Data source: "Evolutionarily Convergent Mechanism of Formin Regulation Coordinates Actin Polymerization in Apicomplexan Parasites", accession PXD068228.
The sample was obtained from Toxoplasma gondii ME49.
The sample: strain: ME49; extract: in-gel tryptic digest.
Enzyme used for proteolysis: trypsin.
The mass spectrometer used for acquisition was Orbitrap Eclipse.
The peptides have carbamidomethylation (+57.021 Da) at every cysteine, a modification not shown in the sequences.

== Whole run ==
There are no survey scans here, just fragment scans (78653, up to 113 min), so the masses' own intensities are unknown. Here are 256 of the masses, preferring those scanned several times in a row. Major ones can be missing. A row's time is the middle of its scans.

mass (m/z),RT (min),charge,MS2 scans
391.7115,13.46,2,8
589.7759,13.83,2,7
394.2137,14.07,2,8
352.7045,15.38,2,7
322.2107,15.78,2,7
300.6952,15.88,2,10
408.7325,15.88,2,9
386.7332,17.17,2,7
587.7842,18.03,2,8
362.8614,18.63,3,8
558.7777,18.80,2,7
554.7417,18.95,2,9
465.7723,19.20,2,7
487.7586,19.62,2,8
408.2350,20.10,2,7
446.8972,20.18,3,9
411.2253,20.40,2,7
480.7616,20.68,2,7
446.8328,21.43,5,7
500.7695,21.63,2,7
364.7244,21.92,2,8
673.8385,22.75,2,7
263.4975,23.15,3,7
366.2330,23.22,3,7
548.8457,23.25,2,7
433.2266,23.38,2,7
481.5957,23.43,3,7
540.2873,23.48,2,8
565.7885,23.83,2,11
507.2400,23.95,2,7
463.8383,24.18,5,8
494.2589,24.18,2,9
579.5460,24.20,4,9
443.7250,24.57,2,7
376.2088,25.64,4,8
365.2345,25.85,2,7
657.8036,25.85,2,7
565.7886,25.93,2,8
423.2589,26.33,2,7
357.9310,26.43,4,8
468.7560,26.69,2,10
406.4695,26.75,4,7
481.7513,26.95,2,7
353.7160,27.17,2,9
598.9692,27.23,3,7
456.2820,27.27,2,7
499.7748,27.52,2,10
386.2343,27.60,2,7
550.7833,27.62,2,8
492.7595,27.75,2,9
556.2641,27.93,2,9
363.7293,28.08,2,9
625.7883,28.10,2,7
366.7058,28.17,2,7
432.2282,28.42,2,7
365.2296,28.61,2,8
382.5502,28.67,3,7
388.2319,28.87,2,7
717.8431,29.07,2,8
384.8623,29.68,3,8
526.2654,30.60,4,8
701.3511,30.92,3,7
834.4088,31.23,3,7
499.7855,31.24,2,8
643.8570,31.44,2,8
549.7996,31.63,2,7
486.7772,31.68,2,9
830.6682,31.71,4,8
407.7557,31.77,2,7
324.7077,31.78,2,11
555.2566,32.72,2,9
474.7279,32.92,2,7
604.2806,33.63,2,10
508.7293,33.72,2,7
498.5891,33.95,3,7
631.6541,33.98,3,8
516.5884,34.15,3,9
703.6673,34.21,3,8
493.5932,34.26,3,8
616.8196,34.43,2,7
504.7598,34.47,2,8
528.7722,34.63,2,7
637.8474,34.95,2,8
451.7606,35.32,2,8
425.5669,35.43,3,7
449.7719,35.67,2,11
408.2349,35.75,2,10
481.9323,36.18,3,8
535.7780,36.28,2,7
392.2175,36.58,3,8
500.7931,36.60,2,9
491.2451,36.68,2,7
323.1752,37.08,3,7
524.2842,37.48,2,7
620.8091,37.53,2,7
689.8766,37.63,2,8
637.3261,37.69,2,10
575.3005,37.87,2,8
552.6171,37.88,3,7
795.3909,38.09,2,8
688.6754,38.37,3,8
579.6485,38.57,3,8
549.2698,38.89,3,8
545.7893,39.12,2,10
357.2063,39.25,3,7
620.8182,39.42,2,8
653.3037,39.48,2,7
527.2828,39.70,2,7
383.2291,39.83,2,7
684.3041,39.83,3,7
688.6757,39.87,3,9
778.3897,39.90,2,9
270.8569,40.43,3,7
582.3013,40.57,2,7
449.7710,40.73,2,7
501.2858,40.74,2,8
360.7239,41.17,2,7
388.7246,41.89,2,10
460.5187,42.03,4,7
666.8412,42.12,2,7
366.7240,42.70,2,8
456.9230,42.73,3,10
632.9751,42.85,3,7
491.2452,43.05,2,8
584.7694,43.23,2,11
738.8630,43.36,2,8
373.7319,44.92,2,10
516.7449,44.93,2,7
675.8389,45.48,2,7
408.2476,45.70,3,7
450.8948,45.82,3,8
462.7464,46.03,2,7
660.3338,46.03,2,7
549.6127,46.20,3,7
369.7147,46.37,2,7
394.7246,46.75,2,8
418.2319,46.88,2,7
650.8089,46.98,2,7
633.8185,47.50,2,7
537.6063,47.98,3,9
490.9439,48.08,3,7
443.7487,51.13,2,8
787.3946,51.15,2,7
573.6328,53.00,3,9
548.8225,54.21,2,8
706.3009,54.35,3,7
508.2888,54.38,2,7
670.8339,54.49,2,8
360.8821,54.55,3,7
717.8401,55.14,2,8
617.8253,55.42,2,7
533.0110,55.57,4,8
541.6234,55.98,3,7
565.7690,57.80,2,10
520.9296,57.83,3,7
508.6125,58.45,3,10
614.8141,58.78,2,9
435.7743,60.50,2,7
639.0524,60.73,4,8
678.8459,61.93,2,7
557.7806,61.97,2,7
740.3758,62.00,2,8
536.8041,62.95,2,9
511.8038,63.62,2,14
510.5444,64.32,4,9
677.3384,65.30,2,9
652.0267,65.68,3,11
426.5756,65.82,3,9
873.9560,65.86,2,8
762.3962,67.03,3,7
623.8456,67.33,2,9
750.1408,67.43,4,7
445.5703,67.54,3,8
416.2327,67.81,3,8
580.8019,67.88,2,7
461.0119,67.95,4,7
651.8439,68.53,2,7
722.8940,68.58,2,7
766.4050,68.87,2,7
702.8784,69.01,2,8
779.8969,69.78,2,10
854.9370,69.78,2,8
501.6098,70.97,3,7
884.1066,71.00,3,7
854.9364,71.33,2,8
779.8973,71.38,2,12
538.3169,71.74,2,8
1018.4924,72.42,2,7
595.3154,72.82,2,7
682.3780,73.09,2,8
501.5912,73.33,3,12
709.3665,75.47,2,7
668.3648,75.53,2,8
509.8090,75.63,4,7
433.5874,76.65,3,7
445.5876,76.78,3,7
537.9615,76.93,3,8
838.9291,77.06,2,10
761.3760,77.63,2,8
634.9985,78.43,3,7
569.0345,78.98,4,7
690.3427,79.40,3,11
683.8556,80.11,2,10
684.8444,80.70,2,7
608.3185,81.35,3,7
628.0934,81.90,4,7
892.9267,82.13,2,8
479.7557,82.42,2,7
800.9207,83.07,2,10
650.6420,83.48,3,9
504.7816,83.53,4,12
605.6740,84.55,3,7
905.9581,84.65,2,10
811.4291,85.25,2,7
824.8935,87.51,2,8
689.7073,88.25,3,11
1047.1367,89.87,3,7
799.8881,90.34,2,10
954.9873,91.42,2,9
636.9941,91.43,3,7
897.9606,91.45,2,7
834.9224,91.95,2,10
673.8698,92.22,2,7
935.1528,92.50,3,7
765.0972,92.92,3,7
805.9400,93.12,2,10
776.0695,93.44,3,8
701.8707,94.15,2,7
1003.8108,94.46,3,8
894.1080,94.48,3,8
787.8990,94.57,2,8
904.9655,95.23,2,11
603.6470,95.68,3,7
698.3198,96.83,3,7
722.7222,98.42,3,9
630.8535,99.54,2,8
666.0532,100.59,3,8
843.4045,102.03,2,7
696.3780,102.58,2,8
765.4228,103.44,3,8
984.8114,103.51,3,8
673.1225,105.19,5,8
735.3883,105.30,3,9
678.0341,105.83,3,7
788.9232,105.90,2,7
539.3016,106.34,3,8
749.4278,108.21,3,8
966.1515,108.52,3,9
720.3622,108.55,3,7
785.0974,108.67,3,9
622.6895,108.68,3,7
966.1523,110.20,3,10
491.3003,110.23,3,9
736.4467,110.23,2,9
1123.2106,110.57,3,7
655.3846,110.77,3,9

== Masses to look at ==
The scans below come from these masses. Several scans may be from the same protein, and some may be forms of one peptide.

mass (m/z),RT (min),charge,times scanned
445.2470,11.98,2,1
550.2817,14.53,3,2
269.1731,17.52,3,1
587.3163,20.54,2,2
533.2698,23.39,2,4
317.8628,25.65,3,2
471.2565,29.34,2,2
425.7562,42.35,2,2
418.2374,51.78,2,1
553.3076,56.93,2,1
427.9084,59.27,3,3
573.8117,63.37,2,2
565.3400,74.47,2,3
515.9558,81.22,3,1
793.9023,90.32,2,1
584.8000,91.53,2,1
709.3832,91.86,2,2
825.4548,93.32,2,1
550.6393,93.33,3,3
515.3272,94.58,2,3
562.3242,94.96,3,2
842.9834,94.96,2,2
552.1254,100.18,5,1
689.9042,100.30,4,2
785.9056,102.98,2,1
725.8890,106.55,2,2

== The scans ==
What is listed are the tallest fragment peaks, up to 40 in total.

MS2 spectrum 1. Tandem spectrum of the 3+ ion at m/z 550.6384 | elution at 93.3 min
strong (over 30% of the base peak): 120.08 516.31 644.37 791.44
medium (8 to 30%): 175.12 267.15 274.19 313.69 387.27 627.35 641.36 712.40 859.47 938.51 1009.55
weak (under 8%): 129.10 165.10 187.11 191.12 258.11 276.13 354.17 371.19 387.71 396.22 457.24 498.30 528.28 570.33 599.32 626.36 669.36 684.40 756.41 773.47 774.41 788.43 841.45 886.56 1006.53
ID: AKQELAAFFQELVR
Reliability: secure, 99%
Other contenders: none in contention
From: LETM1 family protein (TGME49_288400, S8EWP8)
Labelled peaks: immonium F = 120.08 | y1 = 175.12 | internal-QE = 258.11 | y2 = 274.19 | internal-FQ = 276.13 | y5-H2O^2 = 313.69 | internal-QEL = 371.19 | y3 = 387.27 | y6-NH3^2 = 387.71 | y6^2 = 396.22 | b4 = 457.24 | y4-H2O = 498.30 | y4 = 516.31 | b5 = 570.33 | y5-H2O = 626.36 | y5-NH3 = 627.35 | b6 = 641.36 | y5 = 644.37 | a7 = 684.40 | b7 = 712.40 | y6-NH3 = 774.41 | y6 = 791.44 | b8-H2O = 841.45 | b8 = 859.47 | y7 = 938.51 | b9 = 1006.53 | y8 = 1009.55

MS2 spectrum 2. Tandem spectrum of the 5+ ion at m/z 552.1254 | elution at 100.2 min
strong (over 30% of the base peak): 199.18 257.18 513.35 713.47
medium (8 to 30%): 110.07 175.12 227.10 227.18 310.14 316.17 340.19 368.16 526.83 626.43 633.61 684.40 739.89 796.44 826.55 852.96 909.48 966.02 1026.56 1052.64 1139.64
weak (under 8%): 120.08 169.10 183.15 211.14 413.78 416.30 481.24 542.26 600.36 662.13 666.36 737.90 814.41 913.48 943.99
ID: LLTEHLGYLVLHPAFPEISLPIKR
Reliability: probable, 90%
Other contenders: none in contention
From: Noc2p family protein (TGME49_260320, S8F1C8)
Labelled peaks: immonium H = 110.07 | immonium F = 120.08 | internal-PA = 169.10 | y1 = 175.12 | internal-LP-CO = 183.15 | a2 = 199.18 | internal-LP = 211.14 | internal-PE = 227.10 | b2 = 227.18 | y4^2 = 257.18 | internal-PAF = 316.17 | internal-PEI = 340.19 | internal-TEH = 368.16 | y7^2 = 413.78 | y3 = 416.30 | internal-LTEH = 481.24 | y4 = 513.35 | y9^2 = 526.83 | internal-PAFPE = 542.26 | y10^2 = 600.36 | y5 = 626.43 | y12^2 = 684.40 | y6 = 713.47 | y7 = 826.55 | b8-H2O = 909.48 | b17^2 = 966.02 | y9 = 1052.64 | b10 = 1139.64

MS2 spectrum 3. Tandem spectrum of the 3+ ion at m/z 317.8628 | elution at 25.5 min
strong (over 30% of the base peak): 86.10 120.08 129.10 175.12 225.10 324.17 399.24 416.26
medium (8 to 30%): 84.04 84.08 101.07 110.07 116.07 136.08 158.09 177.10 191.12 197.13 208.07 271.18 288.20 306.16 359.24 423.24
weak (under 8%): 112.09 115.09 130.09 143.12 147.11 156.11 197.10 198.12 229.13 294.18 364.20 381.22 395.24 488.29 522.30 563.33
ID: SHVVLQLR
Reliability: secure, 99%
Other contenders: none in contention
From: LETM1 family protein (TGME49_288400, S8EWP8)
Labelled peaks: immonium Q-NH3 = 84.04 | immonium L/I = 86.10 | immonium Q = 101.07 | immonium H = 110.07 | immonium R-NH3 = 112.09 | y1-NH3 = 158.09 | y1 = 175.12 | a2 = 197.10 | b2 = 225.10 | y2-NH3 = 271.18 | y2 = 288.20 | b3-H2O = 306.16 | b3 = 324.17 | a4 = 395.24 | y3-NH3 = 399.24 | y3 = 416.26 | b4 = 423.24

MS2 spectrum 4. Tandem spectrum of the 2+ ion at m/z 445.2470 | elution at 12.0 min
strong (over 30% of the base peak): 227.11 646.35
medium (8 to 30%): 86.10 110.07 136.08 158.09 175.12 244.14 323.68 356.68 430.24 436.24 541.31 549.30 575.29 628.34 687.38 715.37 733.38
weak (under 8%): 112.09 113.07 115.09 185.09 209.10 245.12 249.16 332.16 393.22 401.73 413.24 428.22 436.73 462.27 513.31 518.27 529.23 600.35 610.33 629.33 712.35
ID: SRPSLSSR
Reliability: secure, 99%
Other contenders: none in contention
From: LETM1 family protein (TGME49_288400, S8EWP8)
Labelled peaks: immonium L/I = 86.10 | immonium R-NH3 = 112.09 | y1-NH3 = 158.09 | y1 = 175.12 | internal-PS = 185.09 | b2-NH3 = 227.11 | b2 = 244.14 | y2-NH3 = 245.12 | y6^2 = 323.68 | y3-NH3 = 332.16 | y7-NH3^2 = 393.22 | y7^2 = 401.73 | b4 = 428.22 | parent-H2O^2 = 436.24 | parent-NH3^2 = 436.73 | y4 = 462.27 | a5 = 513.31 | b5 = 541.31 | y5 = 549.30 | a6 = 600.35 | b6-H2O = 610.33 | b6 = 628.34 | y6-NH3 = 629.33 | y6 = 646.35 | a7 = 687.38 | b7 = 715.37

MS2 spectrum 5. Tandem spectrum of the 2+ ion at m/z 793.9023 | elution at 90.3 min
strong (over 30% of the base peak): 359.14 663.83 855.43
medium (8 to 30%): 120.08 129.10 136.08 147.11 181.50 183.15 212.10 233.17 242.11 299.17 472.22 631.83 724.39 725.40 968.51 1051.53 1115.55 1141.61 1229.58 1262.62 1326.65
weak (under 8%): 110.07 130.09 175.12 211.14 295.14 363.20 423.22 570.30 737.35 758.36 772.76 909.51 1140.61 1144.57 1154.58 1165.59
ID: LFPNM(+15.99)LPSTFFEK
Reliability: secure, 99%
Other contenders: none in contention
From: LETM1 family protein (TGME49_288400, S8EWP8)
Labelled peaks: immonium F = 120.08 | y1-H2O = 129.10 | y1-NH3 = 130.09 | y1 = 147.11 | internal-LP-CO = 183.15 | internal-LP = 211.14 | internal-PN = 212.10 | a2 = 233.17 | internal-PNM(+15.99) = 359.14 | y3 = 423.22 | internal-PNM(+15.99)L = 472.22 | y4 = 570.30 | y11-CH4SO^2 = 631.83 | y11^2 = 663.83 | y12^2 = 737.35 | y6 = 758.36 | y7 = 855.43 | y8 = 968.51 | y9 = 1115.55 | y10-CH4SO = 1165.59 | y10 = 1229.58 | y11 = 1326.65

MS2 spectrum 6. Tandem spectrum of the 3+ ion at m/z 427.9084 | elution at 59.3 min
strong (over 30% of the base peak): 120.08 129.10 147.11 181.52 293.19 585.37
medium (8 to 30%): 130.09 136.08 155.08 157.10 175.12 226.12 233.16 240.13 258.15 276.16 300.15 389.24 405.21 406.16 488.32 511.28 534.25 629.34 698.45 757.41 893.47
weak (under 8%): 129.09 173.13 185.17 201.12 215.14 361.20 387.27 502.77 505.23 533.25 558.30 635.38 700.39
ID: LFKEEFVLEK
Reliability: secure, 99%
Other contenders: none in contention
From: LETM1 family protein (TGME49_288400, S8EWP8)
Labelled peaks: immonium F = 120.08 | y1-H2O = 129.10 | y1-NH3 = 130.09 | y1 = 147.11 | a2 = 233.16 | y2-H2O = 258.15 | y2 = 276.16 | y3 = 389.24 | internal-FKE = 405.21 | internal-EEF = 406.16 | y8-NH3^2 = 502.77 | internal-EEFV = 505.23 | y8^2 = 511.28 | internal-FKEE = 534.25 | b5-H2O = 629.34 | y5 = 635.38

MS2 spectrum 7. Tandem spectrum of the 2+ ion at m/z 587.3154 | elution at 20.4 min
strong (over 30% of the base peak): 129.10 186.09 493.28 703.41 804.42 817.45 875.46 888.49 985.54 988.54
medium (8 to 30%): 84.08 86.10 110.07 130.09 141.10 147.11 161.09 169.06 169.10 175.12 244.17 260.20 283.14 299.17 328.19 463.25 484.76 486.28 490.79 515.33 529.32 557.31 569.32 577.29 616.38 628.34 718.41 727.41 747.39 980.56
ID: TSPANSTVLQR
Reliability: secure, 99%
Other contenders: none in contention
From: Transporter, major facilitator family protein (TGME49_309580, S8ES78)
Labelled peaks: immonium L/I = 86.10 | a2 = 161.09 | y1 = 175.12 | internal-PAN = 283.14 | y9^2 = 493.28 | y4 = 515.33 | y5 = 616.38 | y6 = 703.41 | y7 = 817.45 | y8 = 888.49 | y9 = 985.54

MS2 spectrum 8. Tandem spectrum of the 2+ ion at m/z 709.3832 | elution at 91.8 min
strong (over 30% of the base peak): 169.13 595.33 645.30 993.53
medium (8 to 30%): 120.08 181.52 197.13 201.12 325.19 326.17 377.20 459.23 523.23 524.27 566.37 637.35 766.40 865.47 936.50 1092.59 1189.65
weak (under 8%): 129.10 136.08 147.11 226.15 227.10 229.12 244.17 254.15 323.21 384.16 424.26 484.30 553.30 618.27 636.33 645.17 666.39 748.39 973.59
ID: DLPVGAVEIFTEK
Reliability: secure, 99%
Other contenders: none in contention
From: Noc2p family protein (TGME49_260320, S8F1C8)
Labelled peaks: immonium F = 120.08 | y1-H2O = 129.10 | y1 = 147.11 | internal-PV-CO = 169.13 | internal-PV = 197.13 | a2 = 201.12 | b2 = 229.12 | internal-PVG = 254.15 | internal-PVGA = 325.19 | b3 = 326.17 | y3 = 377.20 | internal-PVGAV = 424.26 | y4 = 524.27 | b6 = 553.30 | y11^2 = 595.33 | y5 = 637.35 | y6-H2O = 748.39 | y6 = 766.40 | y7 = 865.47 | y8 = 936.50 | y9 = 993.53 | y10 = 1092.59 | y11 = 1189.65

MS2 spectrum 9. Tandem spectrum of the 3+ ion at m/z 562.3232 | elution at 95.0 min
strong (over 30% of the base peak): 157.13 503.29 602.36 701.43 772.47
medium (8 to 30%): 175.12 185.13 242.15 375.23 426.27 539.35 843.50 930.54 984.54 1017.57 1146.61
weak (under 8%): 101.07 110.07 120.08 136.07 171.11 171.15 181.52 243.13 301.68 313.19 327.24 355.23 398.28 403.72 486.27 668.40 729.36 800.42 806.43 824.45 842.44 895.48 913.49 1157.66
ID: ALIGAIESSAAVVQSLR
Reliability: secure, 99%
Other contenders: none in contention
From: Noc2p family protein (TGME49_260320, S8F1C8)
Labelled peaks: immonium Q = 101.07 | a2 = 157.13 | internal-IG = 171.11 | y1 = 175.12 | b2 = 185.13 | internal-IGA = 242.15 | internal-IE = 243.13 | y5^2 = 301.68 | a4 = 327.24 | b4 = 355.23 | y3 = 375.23 | a5 = 398.28 | b5 = 426.27 | y4-NH3 = 486.27 | y4 = 503.29 | b6 = 539.35 | y5 = 602.36 | b7 = 668.40 | y6 = 701.43 | y7 = 772.47 | b9-H2O = 824.45 | y8 = 843.50 | b10-H2O = 895.48 | b10 = 913.49 | y9 = 930.54 | b11 = 984.54 | y10 = 1017.57 | y11 = 1146.61

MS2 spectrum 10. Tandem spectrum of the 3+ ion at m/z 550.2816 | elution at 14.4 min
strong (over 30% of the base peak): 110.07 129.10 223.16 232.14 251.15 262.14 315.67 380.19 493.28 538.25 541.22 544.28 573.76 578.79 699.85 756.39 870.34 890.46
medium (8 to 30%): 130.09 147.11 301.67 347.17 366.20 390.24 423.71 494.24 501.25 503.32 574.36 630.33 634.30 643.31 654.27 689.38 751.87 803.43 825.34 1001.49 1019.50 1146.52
ID: HIIEHESNDALKDK
Reliability: secure, 99%
Other contenders: none in contention
From: LETM1 family protein (TGME49_288400, S8EWP8)
Labelled peaks: immonium H = 110.07 | y1-H2O = 129.10 | y1-NH3 = 130.09 | y1 = 147.11 | a2 = 223.16 | b2 = 251.15 | y2 = 262.14 | b5^2 = 315.67 | b6^2 = 380.19 | y3 = 390.24 | b7^2 = 423.71 | b4 = 493.28 | y9-H2O^2 = 501.25 | y4 = 503.32 | b9^2 = 538.25 | parent-H2O^3 = 544.28 | b10^2 = 573.76 | y5 = 574.36 | y10^2 = 578.79 | b5 = 630.33 | y11-H2O^2 = 634.30 | y11^2 = 643.31 | y6 = 689.38 | y12^2 = 699.85 | b13^2 = 751.87 | y13^2 = 756.39 | y7 = 803.43 | y8 = 890.46 | y9-H2O = 1001.49 | y9 = 1019.50 | b10 = 1146.52

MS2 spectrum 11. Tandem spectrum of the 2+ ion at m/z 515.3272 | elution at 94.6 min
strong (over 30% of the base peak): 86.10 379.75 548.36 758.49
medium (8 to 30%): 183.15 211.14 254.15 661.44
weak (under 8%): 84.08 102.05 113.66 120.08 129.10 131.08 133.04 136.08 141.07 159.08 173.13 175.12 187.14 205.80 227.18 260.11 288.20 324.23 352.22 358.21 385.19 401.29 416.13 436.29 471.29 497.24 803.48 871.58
ID: ASLPLFLLR
Reliability: secure, 99%
Other contenders: none in contention
From: Noc2p family protein (TGME49_260320, S8F1C8)
Labelled peaks: immonium L/I = 86.10 | immonium F = 120.08 | a2 = 131.08 | b2-H2O = 141.07 | b2 = 159.08 | y1 = 175.12 | internal-LP-CO = 183.15 | internal-LP = 211.14 | internal-LL = 227.18 | b3-H2O = 254.15 | y2 = 288.20 | internal-LPL = 324.23 | internal-PLF = 358.21 | y6^2 = 379.75 | y3 = 401.29 | y7^2 = 436.29 | y8-NH3^2 = 471.29 | y4 = 548.36 | y5 = 661.44 | y6 = 758.49 | y7 = 871.58

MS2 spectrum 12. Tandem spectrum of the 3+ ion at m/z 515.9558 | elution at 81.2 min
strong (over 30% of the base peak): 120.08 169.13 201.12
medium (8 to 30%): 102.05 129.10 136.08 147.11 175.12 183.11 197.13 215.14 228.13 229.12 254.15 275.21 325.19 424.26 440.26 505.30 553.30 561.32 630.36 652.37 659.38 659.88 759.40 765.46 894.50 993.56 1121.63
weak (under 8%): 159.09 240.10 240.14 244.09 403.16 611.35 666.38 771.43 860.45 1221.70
Relative to scan 8, this peptide measures about 128.09 Da heavier. Recurring here: that scan's b2, b6 and y1. Moved by the same mass, divided by the ion's charge: that scan's y3 to 505.30 (y4 here), y5 to 765.46 (y6 here), y7 to 993.56 (y8 here), y9 to 1121.63 (y10 here), y11^2 to 659.38 (y12^2 here).
ID: DLPVGAVEIFTEKK
Reliability: secure, 99%
Other contenders: none in contention
From: Noc2p family protein (TGME49_260320, S8F1C8)
Labelled peaks: immonium E = 102.05 | immonium F = 120.08 | y1-H2O = 129.10 | y1 = 147.11 | internal-PV-CO = 169.13 | internal-PV = 197.13 | a2 = 201.12 | internal-VGA = 228.13 | b2 = 229.12 | internal-PVG = 254.15 | y2 = 275.21 | internal-PVGA = 325.19 | internal-PVGAV = 424.26 | y4 = 505.30 | b6 = 553.30 | y10^2 = 561.32 | b7 = 652.37 | y12^2 = 659.38 | y12^2 iso1 = 659.88 | y6 = 765.46 | b9 = 894.50 | y8 = 993.56 | y10 = 1121.63

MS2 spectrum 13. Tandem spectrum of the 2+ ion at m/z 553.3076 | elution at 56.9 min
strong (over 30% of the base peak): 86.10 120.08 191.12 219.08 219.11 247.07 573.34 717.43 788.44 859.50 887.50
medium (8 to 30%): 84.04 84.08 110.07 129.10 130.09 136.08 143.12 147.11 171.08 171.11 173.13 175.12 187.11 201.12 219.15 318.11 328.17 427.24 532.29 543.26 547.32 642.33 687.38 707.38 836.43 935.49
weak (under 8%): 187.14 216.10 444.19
ID: AFVTNPMVVK
Reliability: secure, 99%
Other contenders: none in contention
From: LETM1 family protein (TGME49_288400, S8EWP8)
Labelled peaks: immonium K-NH3 = 84.08 | immonium F = 120.08 | y1-H2O = 129.10 | y1-NH3 = 130.09 | y1 = 147.11 | internal-VT-CO = 173.13 | a2 = 191.12 | internal-VT = 201.12 | internal-TN = 216.10 | b2 = 219.11 | internal-PMV = 328.17 | internal-PMVV = 427.24 | internal-TNPM = 444.19 | y5 = 573.34 | y6 = 687.38 | y8 = 887.50
Likely co-fragmented peptide: DMAAGLTITGR [z=2] - y1 = 175.12 | b2 = 247.07 | b3 = 318.11 | y5 = 547.32 | y7 = 717.43 | y9 = 859.50

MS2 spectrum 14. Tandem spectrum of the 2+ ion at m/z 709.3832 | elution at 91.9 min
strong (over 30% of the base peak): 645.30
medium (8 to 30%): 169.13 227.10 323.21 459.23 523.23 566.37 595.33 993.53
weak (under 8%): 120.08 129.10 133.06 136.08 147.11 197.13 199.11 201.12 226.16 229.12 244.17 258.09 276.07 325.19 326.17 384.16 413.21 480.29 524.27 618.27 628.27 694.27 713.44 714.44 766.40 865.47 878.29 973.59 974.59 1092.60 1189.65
Same precursor as scan 8 and at about the same time. The peaks in common include that scan's y1, y4, y6, y7, y9, y10, y11 and y11^2.
ID: DLPVGAVEIFTEK
Reliability: secure, 99%
Other contenders: none in contention
From: Noc2p family protein (TGME49_260320, S8F1C8)
Labelled peaks: immonium F = 120.08 | y1-H2O = 129.10 | y1 = 147.11 | a2 = 201.12 | b2 = 229.12 | internal-PVGA = 325.19 | b3 = 326.17 | y4 = 524.27 | y11^2 = 595.33 | y6 = 766.40 | y7 = 865.47 | y9 = 993.53 | y10 = 1092.60 | y11 = 1189.65

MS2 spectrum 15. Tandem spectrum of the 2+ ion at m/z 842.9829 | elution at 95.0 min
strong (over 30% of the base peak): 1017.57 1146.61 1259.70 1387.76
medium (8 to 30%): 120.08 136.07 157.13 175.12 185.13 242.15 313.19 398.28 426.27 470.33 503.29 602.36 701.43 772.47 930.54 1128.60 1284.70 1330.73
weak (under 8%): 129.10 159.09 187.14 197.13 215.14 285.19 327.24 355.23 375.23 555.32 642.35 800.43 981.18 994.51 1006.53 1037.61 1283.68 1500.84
Same neutral mass as scan 9, at another charge and at about the same time. Recurring here: scan 9's y3, y4, y5, y6, y7, y9, y10 and y11.
ID: ALIGAIESSAAVVQSLR
Reliability: secure, 99%
Other contenders: none in contention
From: Noc2p family protein (TGME49_260320, S8F1C8)
Labelled peaks: a2 = 157.13 | y1 = 175.12 | b2 = 185.13 | internal-IGA = 242.15 | a4 = 327.24 | b4 = 355.23 | y3 = 375.23 | a5 = 398.28 | b5 = 426.27 | y4 = 503.29 | y5 = 602.36 | y6 = 701.43 | y7 = 772.47 | y9 = 930.54 | y10 = 1017.57 | y11-H2O = 1128.60 | y11 = 1146.61 | y12 = 1259.70 | y13 = 1330.73 | y14 = 1387.76 | y15 = 1500.84

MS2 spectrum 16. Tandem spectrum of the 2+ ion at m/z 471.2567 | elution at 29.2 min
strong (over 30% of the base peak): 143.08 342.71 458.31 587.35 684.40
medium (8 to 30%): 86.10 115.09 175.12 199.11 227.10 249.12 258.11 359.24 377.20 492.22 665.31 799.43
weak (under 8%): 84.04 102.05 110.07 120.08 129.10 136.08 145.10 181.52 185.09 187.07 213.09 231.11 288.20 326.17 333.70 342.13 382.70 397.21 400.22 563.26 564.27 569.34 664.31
ID: AADPEVALR
Reliability: secure, 99%
Other contenders: none in contention
From: Noc2p family protein (TGME49_260320, S8F1C8)
Labelled peaks: immonium E-H2O = 84.04 | immonium L/I = 86.10 | immonium E = 102.05 | a2 = 115.09 | b2 = 143.08 | y1 = 175.12 | internal-DP-CO = 185.09 | internal-AD = 187.07 | internal-PE-CO = 199.11 | internal-DP = 213.09 | internal-PE = 227.10 | b3 = 258.11 | y2 = 288.20 | internal-PEV = 326.17 | y6-H2O^2 = 333.70 | internal-DPE = 342.13 | y6^2 = 342.71 | y3 = 359.24 | internal-PEVA = 397.21 | y7^2 = 400.22 | y4 = 458.31 | y5-H2O = 569.34 | y5 = 587.35 | y6 = 684.40 | y7 = 799.43
Likely co-fragmented peptide: EFTADAMR [z=2] - y3 = 377.20 | y4 = 492.22 | y5 = 563.26 | y6 = 664.31

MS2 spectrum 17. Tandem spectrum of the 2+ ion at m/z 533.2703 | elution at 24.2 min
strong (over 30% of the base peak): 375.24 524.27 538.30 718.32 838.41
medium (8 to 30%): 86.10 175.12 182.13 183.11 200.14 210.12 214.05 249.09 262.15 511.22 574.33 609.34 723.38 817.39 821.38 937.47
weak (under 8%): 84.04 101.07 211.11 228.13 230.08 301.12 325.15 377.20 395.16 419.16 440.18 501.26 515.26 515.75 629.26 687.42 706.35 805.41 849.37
ID: QVDNAYLSR
Reliability: secure, 99%
Other contenders: none in contention
From: LETM1 family protein (TGME49_288400, S8EWP8)
Labelled peaks: immonium Q-NH3 = 84.04 | immonium L/I = 86.10 | a1 = 101.07 | y1 = 175.12 | a2 = 200.14 | b2-H2O = 210.12 | b2-NH3 = 211.11 | b2 = 228.13 | internal-DN = 230.08 | y2 = 262.15 | internal-DNA = 301.12 | b3-H2O = 325.15 | y3 = 375.24 | b4-NH3 = 440.18 | b5-NH3 = 511.22 | parent-H2O^2 = 524.27 | y4 = 538.30 | y5 = 609.34 | y6-NH3 = 706.35 | y6 = 723.38 | y7-NH3 = 821.38 | y7 = 838.41 | y8 = 937.47

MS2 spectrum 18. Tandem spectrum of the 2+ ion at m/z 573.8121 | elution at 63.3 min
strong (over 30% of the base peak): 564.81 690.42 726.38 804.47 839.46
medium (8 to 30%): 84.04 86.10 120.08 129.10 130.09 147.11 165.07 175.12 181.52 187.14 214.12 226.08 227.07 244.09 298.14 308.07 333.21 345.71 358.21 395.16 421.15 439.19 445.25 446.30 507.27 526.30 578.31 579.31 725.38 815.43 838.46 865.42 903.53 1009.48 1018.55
ID: QDVNPFLSVK
Reliability: secure, 99%
Other contenders: none in contention
From: LETM1 family protein (TGME49_288400, S8EWP8)
Labelled peaks: immonium Q-NH3 = 84.04 | immonium L/I = 86.10 | immonium F = 120.08 | y1-H2O = 129.10 | y1-NH3 = 130.09 | y1 = 147.11 | internal-VN = 214.12 | b2-H2O = 226.08 | b2-NH3 = 227.07 | b2 = 244.09 | y3 = 333.21 | y6^2 = 345.71 | internal-PFL = 358.21 | b4-H2O = 439.19 | internal-PFLS = 445.25 | y4 = 446.30 | parent-H2O^2 = 564.81 | y6 = 690.42 | y7 = 804.47 | y8 = 903.53 | y9 = 1018.55

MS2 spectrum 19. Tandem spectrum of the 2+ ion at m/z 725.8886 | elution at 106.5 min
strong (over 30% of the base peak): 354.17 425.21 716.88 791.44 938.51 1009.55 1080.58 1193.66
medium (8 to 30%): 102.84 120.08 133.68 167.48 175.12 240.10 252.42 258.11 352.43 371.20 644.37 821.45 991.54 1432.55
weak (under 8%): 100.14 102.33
Relative to scan 1, this peptide measures about 199.13 Da lighter. Recurring here: scan 1's y1, y5, y6, y7 and y8. Moved by the same mass: scan 1's b4 to 258.11 (b2 here), b5 to 371.20 (b3 here).
ID: QELAAFFQELVR
Reliability: secure, 99%
Other contenders: none in contention
From: LETM1 family protein (TGME49_288400, S8EWP8)
Labelled peaks: immonium F = 120.08 | y1 = 175.12 | b2-H2O = 240.10 | b2 = 258.11 | b3-NH3 = 354.17 | b3 = 371.20 | b4-NH3 = 425.21 | y5 = 644.37 | parent-H2O^2 = 716.88 | y6 = 791.44 | y7 = 938.51 | y8-H2O = 991.54 | y8 = 1009.55 | y9 = 1080.58 | y10 = 1193.66

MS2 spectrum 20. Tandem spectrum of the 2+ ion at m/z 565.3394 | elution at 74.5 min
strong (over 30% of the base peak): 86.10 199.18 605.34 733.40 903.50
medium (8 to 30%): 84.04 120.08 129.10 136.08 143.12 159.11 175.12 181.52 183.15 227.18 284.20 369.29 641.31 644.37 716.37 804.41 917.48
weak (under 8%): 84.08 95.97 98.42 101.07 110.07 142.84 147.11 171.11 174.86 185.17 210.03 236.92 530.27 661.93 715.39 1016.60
ID: LLGIQPYGLR
Reliability: secure, 99%
Other contenders: none in contention
From: LETM1 family protein (TGME49_288400, S8EWP8)
Labelled peaks: immonium Q-NH3 = 84.04 | immonium L/I = 86.10 | immonium Q = 101.07 | immonium Y = 136.08 | internal-LG-CO = 143.12 | internal-LG = 171.11 | y1 = 175.12 | a2 = 199.18 | b2 = 227.18 | b3 = 284.20 | y5 = 605.34 | y6-NH3 = 716.37 | y6 = 733.40 | y8 = 903.50 | y9 = 1016.60

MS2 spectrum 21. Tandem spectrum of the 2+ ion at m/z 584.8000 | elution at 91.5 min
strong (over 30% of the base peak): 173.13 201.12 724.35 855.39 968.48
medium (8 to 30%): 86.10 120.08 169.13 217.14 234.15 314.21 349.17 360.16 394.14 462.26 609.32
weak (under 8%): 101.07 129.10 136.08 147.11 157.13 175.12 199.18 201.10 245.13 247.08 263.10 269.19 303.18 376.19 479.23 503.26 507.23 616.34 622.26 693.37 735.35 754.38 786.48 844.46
ID: SLLMDFIDSK
Reliability: secure, 99%
Other contenders: none in contention
From: Transporter, major facilitator family protein (TGME49_309580, S8ES78)
Labelled peaks: immonium L/I = 86.10 | immonium F = 120.08 | y1-H2O = 129.10 | y1 = 147.11 | a2 = 173.13 | b2 = 201.12 | internal-LM-CO = 217.14 | y2 = 234.15 | internal-LM = 245.13 | internal-MD = 247.08 | internal-DF = 263.10 | b3 = 314.21 | y3 = 349.17 | internal-LMD = 360.16 | internal-DFI = 376.19 | internal-MDF = 394.14 | y4 = 462.26 | internal-LMDF = 507.23 | y5 = 609.32 | y6 = 724.35 | y7 = 855.39 | y8 = 968.48

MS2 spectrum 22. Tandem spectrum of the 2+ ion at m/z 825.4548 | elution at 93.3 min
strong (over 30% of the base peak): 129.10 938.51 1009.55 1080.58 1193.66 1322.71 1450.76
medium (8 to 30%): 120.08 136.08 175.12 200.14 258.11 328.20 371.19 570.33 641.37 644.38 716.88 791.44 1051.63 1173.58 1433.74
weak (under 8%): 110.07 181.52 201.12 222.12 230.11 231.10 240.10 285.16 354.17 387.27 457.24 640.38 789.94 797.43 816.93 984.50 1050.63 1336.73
The same neutral mass as scan 1, in a different charge state and at about the same time. Shared peaks include scan 1's b5, b6, y1, y3, y5, y6, y7 and y8.
ID: AKQELAAFFQELVR
Reliability: secure, 99%
Other contenders: none in contention
From: LETM1 family protein (TGME49_288400, S8EWP8)
Labelled peaks: immonium F = 120.08 | y1 = 175.12 | b2 = 200.14 | internal-QE-CO = 230.11 | internal-QE-H2O = 240.10 | internal-QE = 258.11 | b3 = 328.20 | internal-QEL = 371.19 | y3 = 387.27 | b4 = 457.24 | b5 = 570.33 | b6 = 641.37 | y5 = 644.38 | y12-H2O^2 = 716.88 | y13^2 = 789.94 | y6 = 791.44 | parent-NH3^2 = 816.93 | y7 = 938.51 | y8 = 1009.55 | y9 = 1080.58 | y10 = 1193.66 | y11 = 1322.71 | y12-NH3 = 1433.74 | y12 = 1450.76

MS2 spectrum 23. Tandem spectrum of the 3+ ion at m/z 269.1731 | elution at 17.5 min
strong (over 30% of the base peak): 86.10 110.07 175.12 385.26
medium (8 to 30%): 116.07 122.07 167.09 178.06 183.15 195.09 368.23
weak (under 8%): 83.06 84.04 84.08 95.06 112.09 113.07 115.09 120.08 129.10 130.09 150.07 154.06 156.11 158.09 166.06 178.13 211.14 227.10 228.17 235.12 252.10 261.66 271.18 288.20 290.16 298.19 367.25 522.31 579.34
ID: ILGHPLR
Reliability: probable, 95%
Other contenders: none in contention
From: LETM1 family protein (TGME49_288400, S8EWP8)
Labelled peaks: immonium L/I = 86.10 | immonium H = 110.07 | immonium R-NH3 = 112.09 | y1-NH3 = 158.09 | internal-GH-CO = 167.09 | y1 = 175.12 | internal-PL-CO = 183.15 | internal-GH = 195.09 | internal-PL = 211.14 | internal-HP = 235.12 | y4^2 = 261.66 | y2-NH3 = 271.18 | y2 = 288.20 | y3-H2O = 367.25 | y3-NH3 = 368.23 | y3 = 385.26 | y4 = 522.31 | y5 = 579.34

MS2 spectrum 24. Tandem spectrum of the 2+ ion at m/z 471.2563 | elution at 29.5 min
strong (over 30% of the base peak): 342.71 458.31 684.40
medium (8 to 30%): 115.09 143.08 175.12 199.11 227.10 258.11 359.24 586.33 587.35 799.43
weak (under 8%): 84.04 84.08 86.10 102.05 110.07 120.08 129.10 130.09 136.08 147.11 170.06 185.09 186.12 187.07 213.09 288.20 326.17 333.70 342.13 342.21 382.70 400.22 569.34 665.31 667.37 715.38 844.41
The same precursor as scan 16 and at about the same time. Recurring here: that scan's y2, y3, y4, y5, y6, y6^2, y7 and y7^2.
ID: AADPEVALR
Reliability: secure, 99%
Other contenders: none in contention
From: Noc2p family protein (TGME49_260320, S8F1C8)
Labelled peaks: immonium E-H2O = 84.04 | immonium L/I = 86.10 | immonium E = 102.05 | a2 = 115.09 | b2 = 143.08 | y1 = 175.12 | internal-DP-CO = 185.09 | internal-AD = 187.07 | internal-PE-CO = 199.11 | internal-DP = 213.09 | internal-PE = 227.10 | b3 = 258.11 | y2 = 288.20 | internal-PEV = 326.17 | y6-H2O^2 = 333.70 | internal-DPE = 342.13 | y3-NH3 = 342.21 | y6^2 = 342.71 | y3 = 359.24 | y7^2 = 400.22 | y4 = 458.31 | y5-H2O = 569.34 | y5 = 587.35 | y6-NH3 = 667.37 | y6 = 684.40 | y7 = 799.43

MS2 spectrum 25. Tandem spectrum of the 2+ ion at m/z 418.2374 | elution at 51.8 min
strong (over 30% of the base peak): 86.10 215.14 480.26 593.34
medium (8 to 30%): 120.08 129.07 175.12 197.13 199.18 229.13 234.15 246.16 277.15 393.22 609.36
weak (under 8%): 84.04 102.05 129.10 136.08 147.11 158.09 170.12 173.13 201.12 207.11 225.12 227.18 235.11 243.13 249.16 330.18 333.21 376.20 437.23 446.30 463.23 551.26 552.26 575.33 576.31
ID: EILSFAR
Reliability: secure, 99%
Other contenders: none in contention
From: LETM1 family protein (TGME49_288400, S8EWP8)
Labelled peaks: immonium E-H2O = 84.04 | immonium L/I = 86.10 | a1 = 102.05 | immonium F = 120.08 | y1-NH3 = 158.09 | internal-LS-CO = 173.13 | y1 = 175.12 | internal-IL-CO = 199.18 | internal-LS = 201.12 | internal-SF-CO = 207.11 | a2 = 215.14 | b2-H2O = 225.12 | internal-IL = 227.18 | y2-NH3 = 229.13 | internal-SF = 235.11 | b2 = 243.13 | y2 = 246.16 | y3-NH3 = 376.20 | y3 = 393.22 | y4-NH3 = 463.23 | y4 = 480.26 | y5-H2O = 575.33 | y5-NH3 = 576.31 | y5 = 593.34

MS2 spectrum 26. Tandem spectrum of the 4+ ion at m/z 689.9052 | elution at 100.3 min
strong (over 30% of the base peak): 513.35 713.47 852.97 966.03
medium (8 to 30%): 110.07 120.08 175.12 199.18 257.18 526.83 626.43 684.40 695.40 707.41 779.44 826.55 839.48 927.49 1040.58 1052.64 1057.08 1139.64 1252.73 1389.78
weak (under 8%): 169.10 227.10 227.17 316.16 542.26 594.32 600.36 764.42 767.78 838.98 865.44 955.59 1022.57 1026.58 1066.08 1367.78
Same neutral mass as scan 2, at another charge and at about the same time. Recurring here: that scan's y4^2, y5, y6, y7, y9, y9^2, y10^2 and y12^2.
ID: LLTEHLGYLVLHPAFPEISLPIKR
Reliability: secure, 99%
Other contenders: none in contention
From: Noc2p family protein (TGME49_260320, S8F1C8)
Labelled peaks: immonium H = 110.07 | immonium F = 120.08 | internal-PA = 169.10 | y1 = 175.12 | a2 = 199.18 | internal-PE = 227.10 | b2 = 227.17 | y4^2 = 257.18 | internal-PAF = 316.16 | y4 = 513.35 | y9^2 = 526.83 | internal-PAFPE = 542.26 | b5 = 594.32 | y10^2 = 600.36 | y5 = 626.43 | y12^2 = 684.40 | b12^2 = 695.40 | b6 = 707.41 | y6 = 713.47 | b7 = 764.42 | b14^2 = 779.44 | y7 = 826.55 | b15^2 = 852.97 | b8 = 927.49 | y8 = 955.59 | b17^2 = 966.03 | b18^2 = 1022.57 | b9 = 1040.58 | y9 = 1052.64 | b19-H2O^2 = 1057.08 | b19^2 = 1066.08 | b10 = 1139.64 | b11 = 1252.73 | b12 = 1389.78

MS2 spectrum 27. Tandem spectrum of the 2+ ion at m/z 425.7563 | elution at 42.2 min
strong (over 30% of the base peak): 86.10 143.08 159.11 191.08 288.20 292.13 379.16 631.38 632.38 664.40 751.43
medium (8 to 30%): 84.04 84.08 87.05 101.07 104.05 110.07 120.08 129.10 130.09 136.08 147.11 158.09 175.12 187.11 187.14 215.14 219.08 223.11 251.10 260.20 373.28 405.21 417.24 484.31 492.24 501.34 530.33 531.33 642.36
ID: VSYQLLK
Reliability: secure, 99%
Other contenders: none in contention
From: LETM1 family protein (TGME49_288400, S8EWP8)
Labelled peaks: immonium Q-NH3 = 84.04 | immonium K-NH3 = 84.08 | immonium L/I = 86.10 | immonium Q = 101.07 | y1-H2O = 129.10 | y1-NH3 = 130.09 | immonium Y = 136.08 | y1 = 147.11 | a2 = 159.11 | b2 = 187.11 | y2 = 260.20 | y3 = 373.28 | internal-SYQ = 379.16 | internal-YQL = 405.21 | parent-NH3^2 = 417.24 | y4-NH3 = 484.31 | internal-SYQL = 492.24 | y4 = 501.34 | y5 = 664.40 | y6 = 751.43

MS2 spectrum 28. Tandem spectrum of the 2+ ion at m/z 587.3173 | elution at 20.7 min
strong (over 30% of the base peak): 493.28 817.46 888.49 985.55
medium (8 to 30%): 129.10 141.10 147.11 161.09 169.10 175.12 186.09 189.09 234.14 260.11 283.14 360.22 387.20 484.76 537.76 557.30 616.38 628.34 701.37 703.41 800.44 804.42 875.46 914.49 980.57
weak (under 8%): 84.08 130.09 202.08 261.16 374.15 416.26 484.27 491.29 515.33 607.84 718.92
The same precursor as scan 7 and at about the same time. Recurring here: scan 7's y1, y4, y5, y6, y7, y8, y9 and y9^2.
ID: TSPANSTVLQR
Reliability: secure, 99%
Other contenders: none in contention
From: Transporter, major facilitator family protein (TGME49_309580, S8ES78)
Labelled peaks: internal-PA-CO = 141.10 | a2 = 161.09 | internal-PA = 169.10 | y1 = 175.12 | internal-AN = 186.09 | b2 = 189.09 | internal-NS = 202.08 | internal-PAN = 283.14 | y3 = 416.26 | y9-H2O^2 = 484.27 | y9-NH3^2 = 484.76 | y9^2 = 493.28 | y4 = 515.33 | y5 = 616.38 | y6 = 703.41 | y7 = 817.46 | y8 = 888.49 | y9 = 985.55

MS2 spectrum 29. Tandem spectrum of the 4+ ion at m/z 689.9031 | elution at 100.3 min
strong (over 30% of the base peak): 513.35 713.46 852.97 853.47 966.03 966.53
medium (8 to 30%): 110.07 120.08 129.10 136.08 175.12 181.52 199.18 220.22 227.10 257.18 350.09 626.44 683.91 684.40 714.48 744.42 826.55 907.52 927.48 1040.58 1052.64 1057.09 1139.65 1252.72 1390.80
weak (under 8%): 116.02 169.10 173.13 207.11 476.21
The same neutral mass as scan 2, in a different charge state and at about the same time. The peaks in common include scan 2's y1, y4, y4^2, y5, y6, y7, y9 and y12^2.
ID: LLTEHLGYLVLHPAFPEISLPIKR
Reliability: probable, 90%
Other contenders: none in contention
From: Noc2p family protein (TGME49_260320, S8F1C8)
Labelled peaks: immonium H = 110.07 | immonium F = 120.08 | immonium Y = 136.08 | internal-PA = 169.10 | y1 = 175.12 | a2 = 199.18 | internal-PE = 227.10 | y4^2 = 257.18 | y4 = 513.35 | y5 = 626.44 | y12^2 = 684.40 | y6 = 713.46 | y13-NH3^2 = 744.42 | y7 = 826.55 | b15^2 = 852.97 | b15^2 iso1 = 853.47 | b8 = 927.48 | b17^2 = 966.03 | b17^2 iso1 = 966.53 | b9 = 1040.58 | y9 = 1052.64 | b19-H2O^2 = 1057.09 | b10 = 1139.65 | b11 = 1252.72

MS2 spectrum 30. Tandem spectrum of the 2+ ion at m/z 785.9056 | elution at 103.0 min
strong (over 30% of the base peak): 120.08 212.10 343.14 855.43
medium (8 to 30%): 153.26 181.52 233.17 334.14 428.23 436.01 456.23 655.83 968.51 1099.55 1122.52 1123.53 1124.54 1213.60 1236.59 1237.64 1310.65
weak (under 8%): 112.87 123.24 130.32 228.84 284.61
Relative to scan 5, this peptide measures about 15.99 Da lighter. Shared peaks include scan 5's y7 and y8. Moved by the same mass, divided by the ion's charge: scan 5's y9 to 1099.55, y10 to 1213.60, y11 to 1310.65, y11^2 to 655.83.
ID: LFPNMLPSTFFEK
Reliability: probable, 90%
Other contenders: none in contention
From: LETM1 family protein (TGME49_288400, S8EWP8)
Labelled peaks: immonium F = 120.08 | internal-PN = 212.10 | a2 = 233.17 | internal-PNM = 343.14 | internal-PNML = 456.23 | y11^2 = 655.83 | y7 = 855.43 | y8 = 968.51 | y9 = 1099.55 | y10 = 1213.60 | y11 = 1310.65

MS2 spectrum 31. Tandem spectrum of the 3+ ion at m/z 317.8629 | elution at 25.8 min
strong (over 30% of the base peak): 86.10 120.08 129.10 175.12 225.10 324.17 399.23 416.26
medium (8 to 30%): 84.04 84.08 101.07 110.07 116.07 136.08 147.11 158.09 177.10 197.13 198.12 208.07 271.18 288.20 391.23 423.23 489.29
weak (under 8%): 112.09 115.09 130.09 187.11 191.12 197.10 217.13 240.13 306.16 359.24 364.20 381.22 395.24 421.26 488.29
Same precursor as scan 3 and at about the same time. The peaks in common include that scan's b2, b3, b4, y1, y2 and y3.
ID: SHVVLQLR
Reliability: secure, 99%
Other contenders: none in contention
From: LETM1 family protein (TGME49_288400, S8EWP8)
Labelled peaks: immonium Q-NH3 = 84.04 | immonium L/I = 86.10 | immonium Q = 101.07 | immonium H = 110.07 | immonium R-NH3 = 112.09 | y1-NH3 = 158.09 | y1 = 175.12 | a2 = 197.10 | b2 = 225.10 | y2-NH3 = 271.18 | y2 = 288.20 | b3-H2O = 306.16 | b3 = 324.17 | a4 = 395.24 | y3-NH3 = 399.23 | y3 = 416.26 | b4 = 423.23

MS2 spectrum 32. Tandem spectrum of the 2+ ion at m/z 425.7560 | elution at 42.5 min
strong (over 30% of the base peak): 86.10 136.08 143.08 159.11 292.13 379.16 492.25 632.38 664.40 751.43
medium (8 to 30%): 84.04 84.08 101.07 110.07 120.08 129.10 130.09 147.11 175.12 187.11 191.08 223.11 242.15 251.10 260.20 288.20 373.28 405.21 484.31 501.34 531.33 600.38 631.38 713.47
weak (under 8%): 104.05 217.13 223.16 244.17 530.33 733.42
The same precursor as scan 27 and at about the same time. Shared peaks include scan 27's b2, y1, y2, y3, y4, y5 and y6.
ID: VSYQLLK
Reliability: secure, 99%
Other contenders: none in contention
From: LETM1 family protein (TGME49_288400, S8EWP8)
Labelled peaks: immonium Q-NH3 = 84.04 | immonium K-NH3 = 84.08 | immonium L/I = 86.10 | immonium Q = 101.07 | y1-H2O = 129.10 | y1-NH3 = 130.09 | immonium Y = 136.08 | y1 = 147.11 | a2 = 159.11 | b2 = 187.11 | internal-SY-CO = 223.11 | internal-QL = 242.15 | internal-SY = 251.10 | y2 = 260.20 | internal-YQ = 292.13 | y3 = 373.28 | internal-SYQ = 379.16 | internal-YQL = 405.21 | y4-NH3 = 484.31 | internal-SYQL = 492.25 | y4 = 501.34 | y5 = 664.40 | y6 = 751.43

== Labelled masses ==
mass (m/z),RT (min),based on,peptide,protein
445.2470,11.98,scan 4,SRPSLSSR,LETM1 family protein (S8EWP8)
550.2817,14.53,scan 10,HIIEHESNDALKDK,LETM1 family protein (S8EWP8)
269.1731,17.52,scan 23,ILGHPLR,LETM1 family protein (S8EWP8)
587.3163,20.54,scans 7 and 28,TSPANSTVLQR,"Transporter, major facilitator family protein (S8ES78)"
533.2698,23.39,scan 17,QVDNAYLSR,LETM1 family protein (S8EWP8)
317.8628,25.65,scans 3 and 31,SHVVLQLR,LETM1 family protein (S8EWP8)
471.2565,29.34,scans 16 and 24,AADPEVALR,Noc2p family protein (S8F1C8)
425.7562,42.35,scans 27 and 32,VSYQLLK,LETM1 family protein (S8EWP8)
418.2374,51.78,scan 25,EILSFAR,LETM1 family protein (S8EWP8)
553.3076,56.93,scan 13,AFVTNPMVVK,LETM1 family protein (S8EWP8)
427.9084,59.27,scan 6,LFKEEFVLEK,LETM1 family protein (S8EWP8)
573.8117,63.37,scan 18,QDVNPFLSVK,LETM1 family protein (S8EWP8)
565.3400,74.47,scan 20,LLGIQPYGLR,LETM1 family protein (S8EWP8)
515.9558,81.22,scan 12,DLPVGAVEIFTEKK,Noc2p family protein (S8F1C8)
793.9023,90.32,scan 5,LFPNM(+15.99)LPSTFFEK,LETM1 family protein (S8EWP8)
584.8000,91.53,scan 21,SLLMDFIDSK,"Transporter, major facilitator family protein (S8ES78)"
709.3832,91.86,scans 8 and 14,DLPVGAVEIFTEK,Noc2p family protein (S8F1C8)
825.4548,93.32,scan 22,AKQELAAFFQELVR,LETM1 family protein (S8EWP8)
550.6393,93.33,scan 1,AKQELAAFFQELVR,LETM1 family protein (S8EWP8)
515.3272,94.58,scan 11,ASLPLFLLR,Noc2p family protein (S8F1C8)
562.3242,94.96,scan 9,ALIGAIESSAAVVQSLR,Noc2p family protein (S8F1C8)
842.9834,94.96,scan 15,ALIGAIESSAAVVQSLR,Noc2p family protein (S8F1C8)
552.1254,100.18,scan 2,LLTEHLGYLVLHPAFPEISLPIKR,Noc2p family protein (S8F1C8)
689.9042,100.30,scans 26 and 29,LLTEHLGYLVLHPAFPEISLPIKR,Noc2p family protein (S8F1C8)
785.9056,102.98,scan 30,LFPNMLPSTFFEK,LETM1 family protein (S8EWP8)
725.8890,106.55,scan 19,QELAAFFQELVR,LETM1 family protein (S8EWP8)

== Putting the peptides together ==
- Scans 1, 3, 4, 5, 6, 10, 13, 17, 18, 19, 20, 22, 23, 25, 27, 30, 31 and 32: 14 peptides of LETM1 family protein (TGME49_288400, S8EWP8). These scans cover residues 240-247, 297-306, 336-342, 345-351, 390-411, 415-428, 433-446, 463-489 and 501-518 of its 1096 residues.
- Scans 2, 8, 9, 11, 12, 14, 15, 16, 24, 26 and 29: 6 peptides of Noc2p family protein (TGME49_260320, S8F1C8). These scans cover residues 800-808, 830-853, 873-889, 894-907 and 910-918 of its 1036 residues.
- Scans 7, 21 and 28: 2 peptides of Transporter, major facilitator family protein (TGME49_309580, S8ES78). These scans cover residues 387-397 and 529-538 of its 636 residues.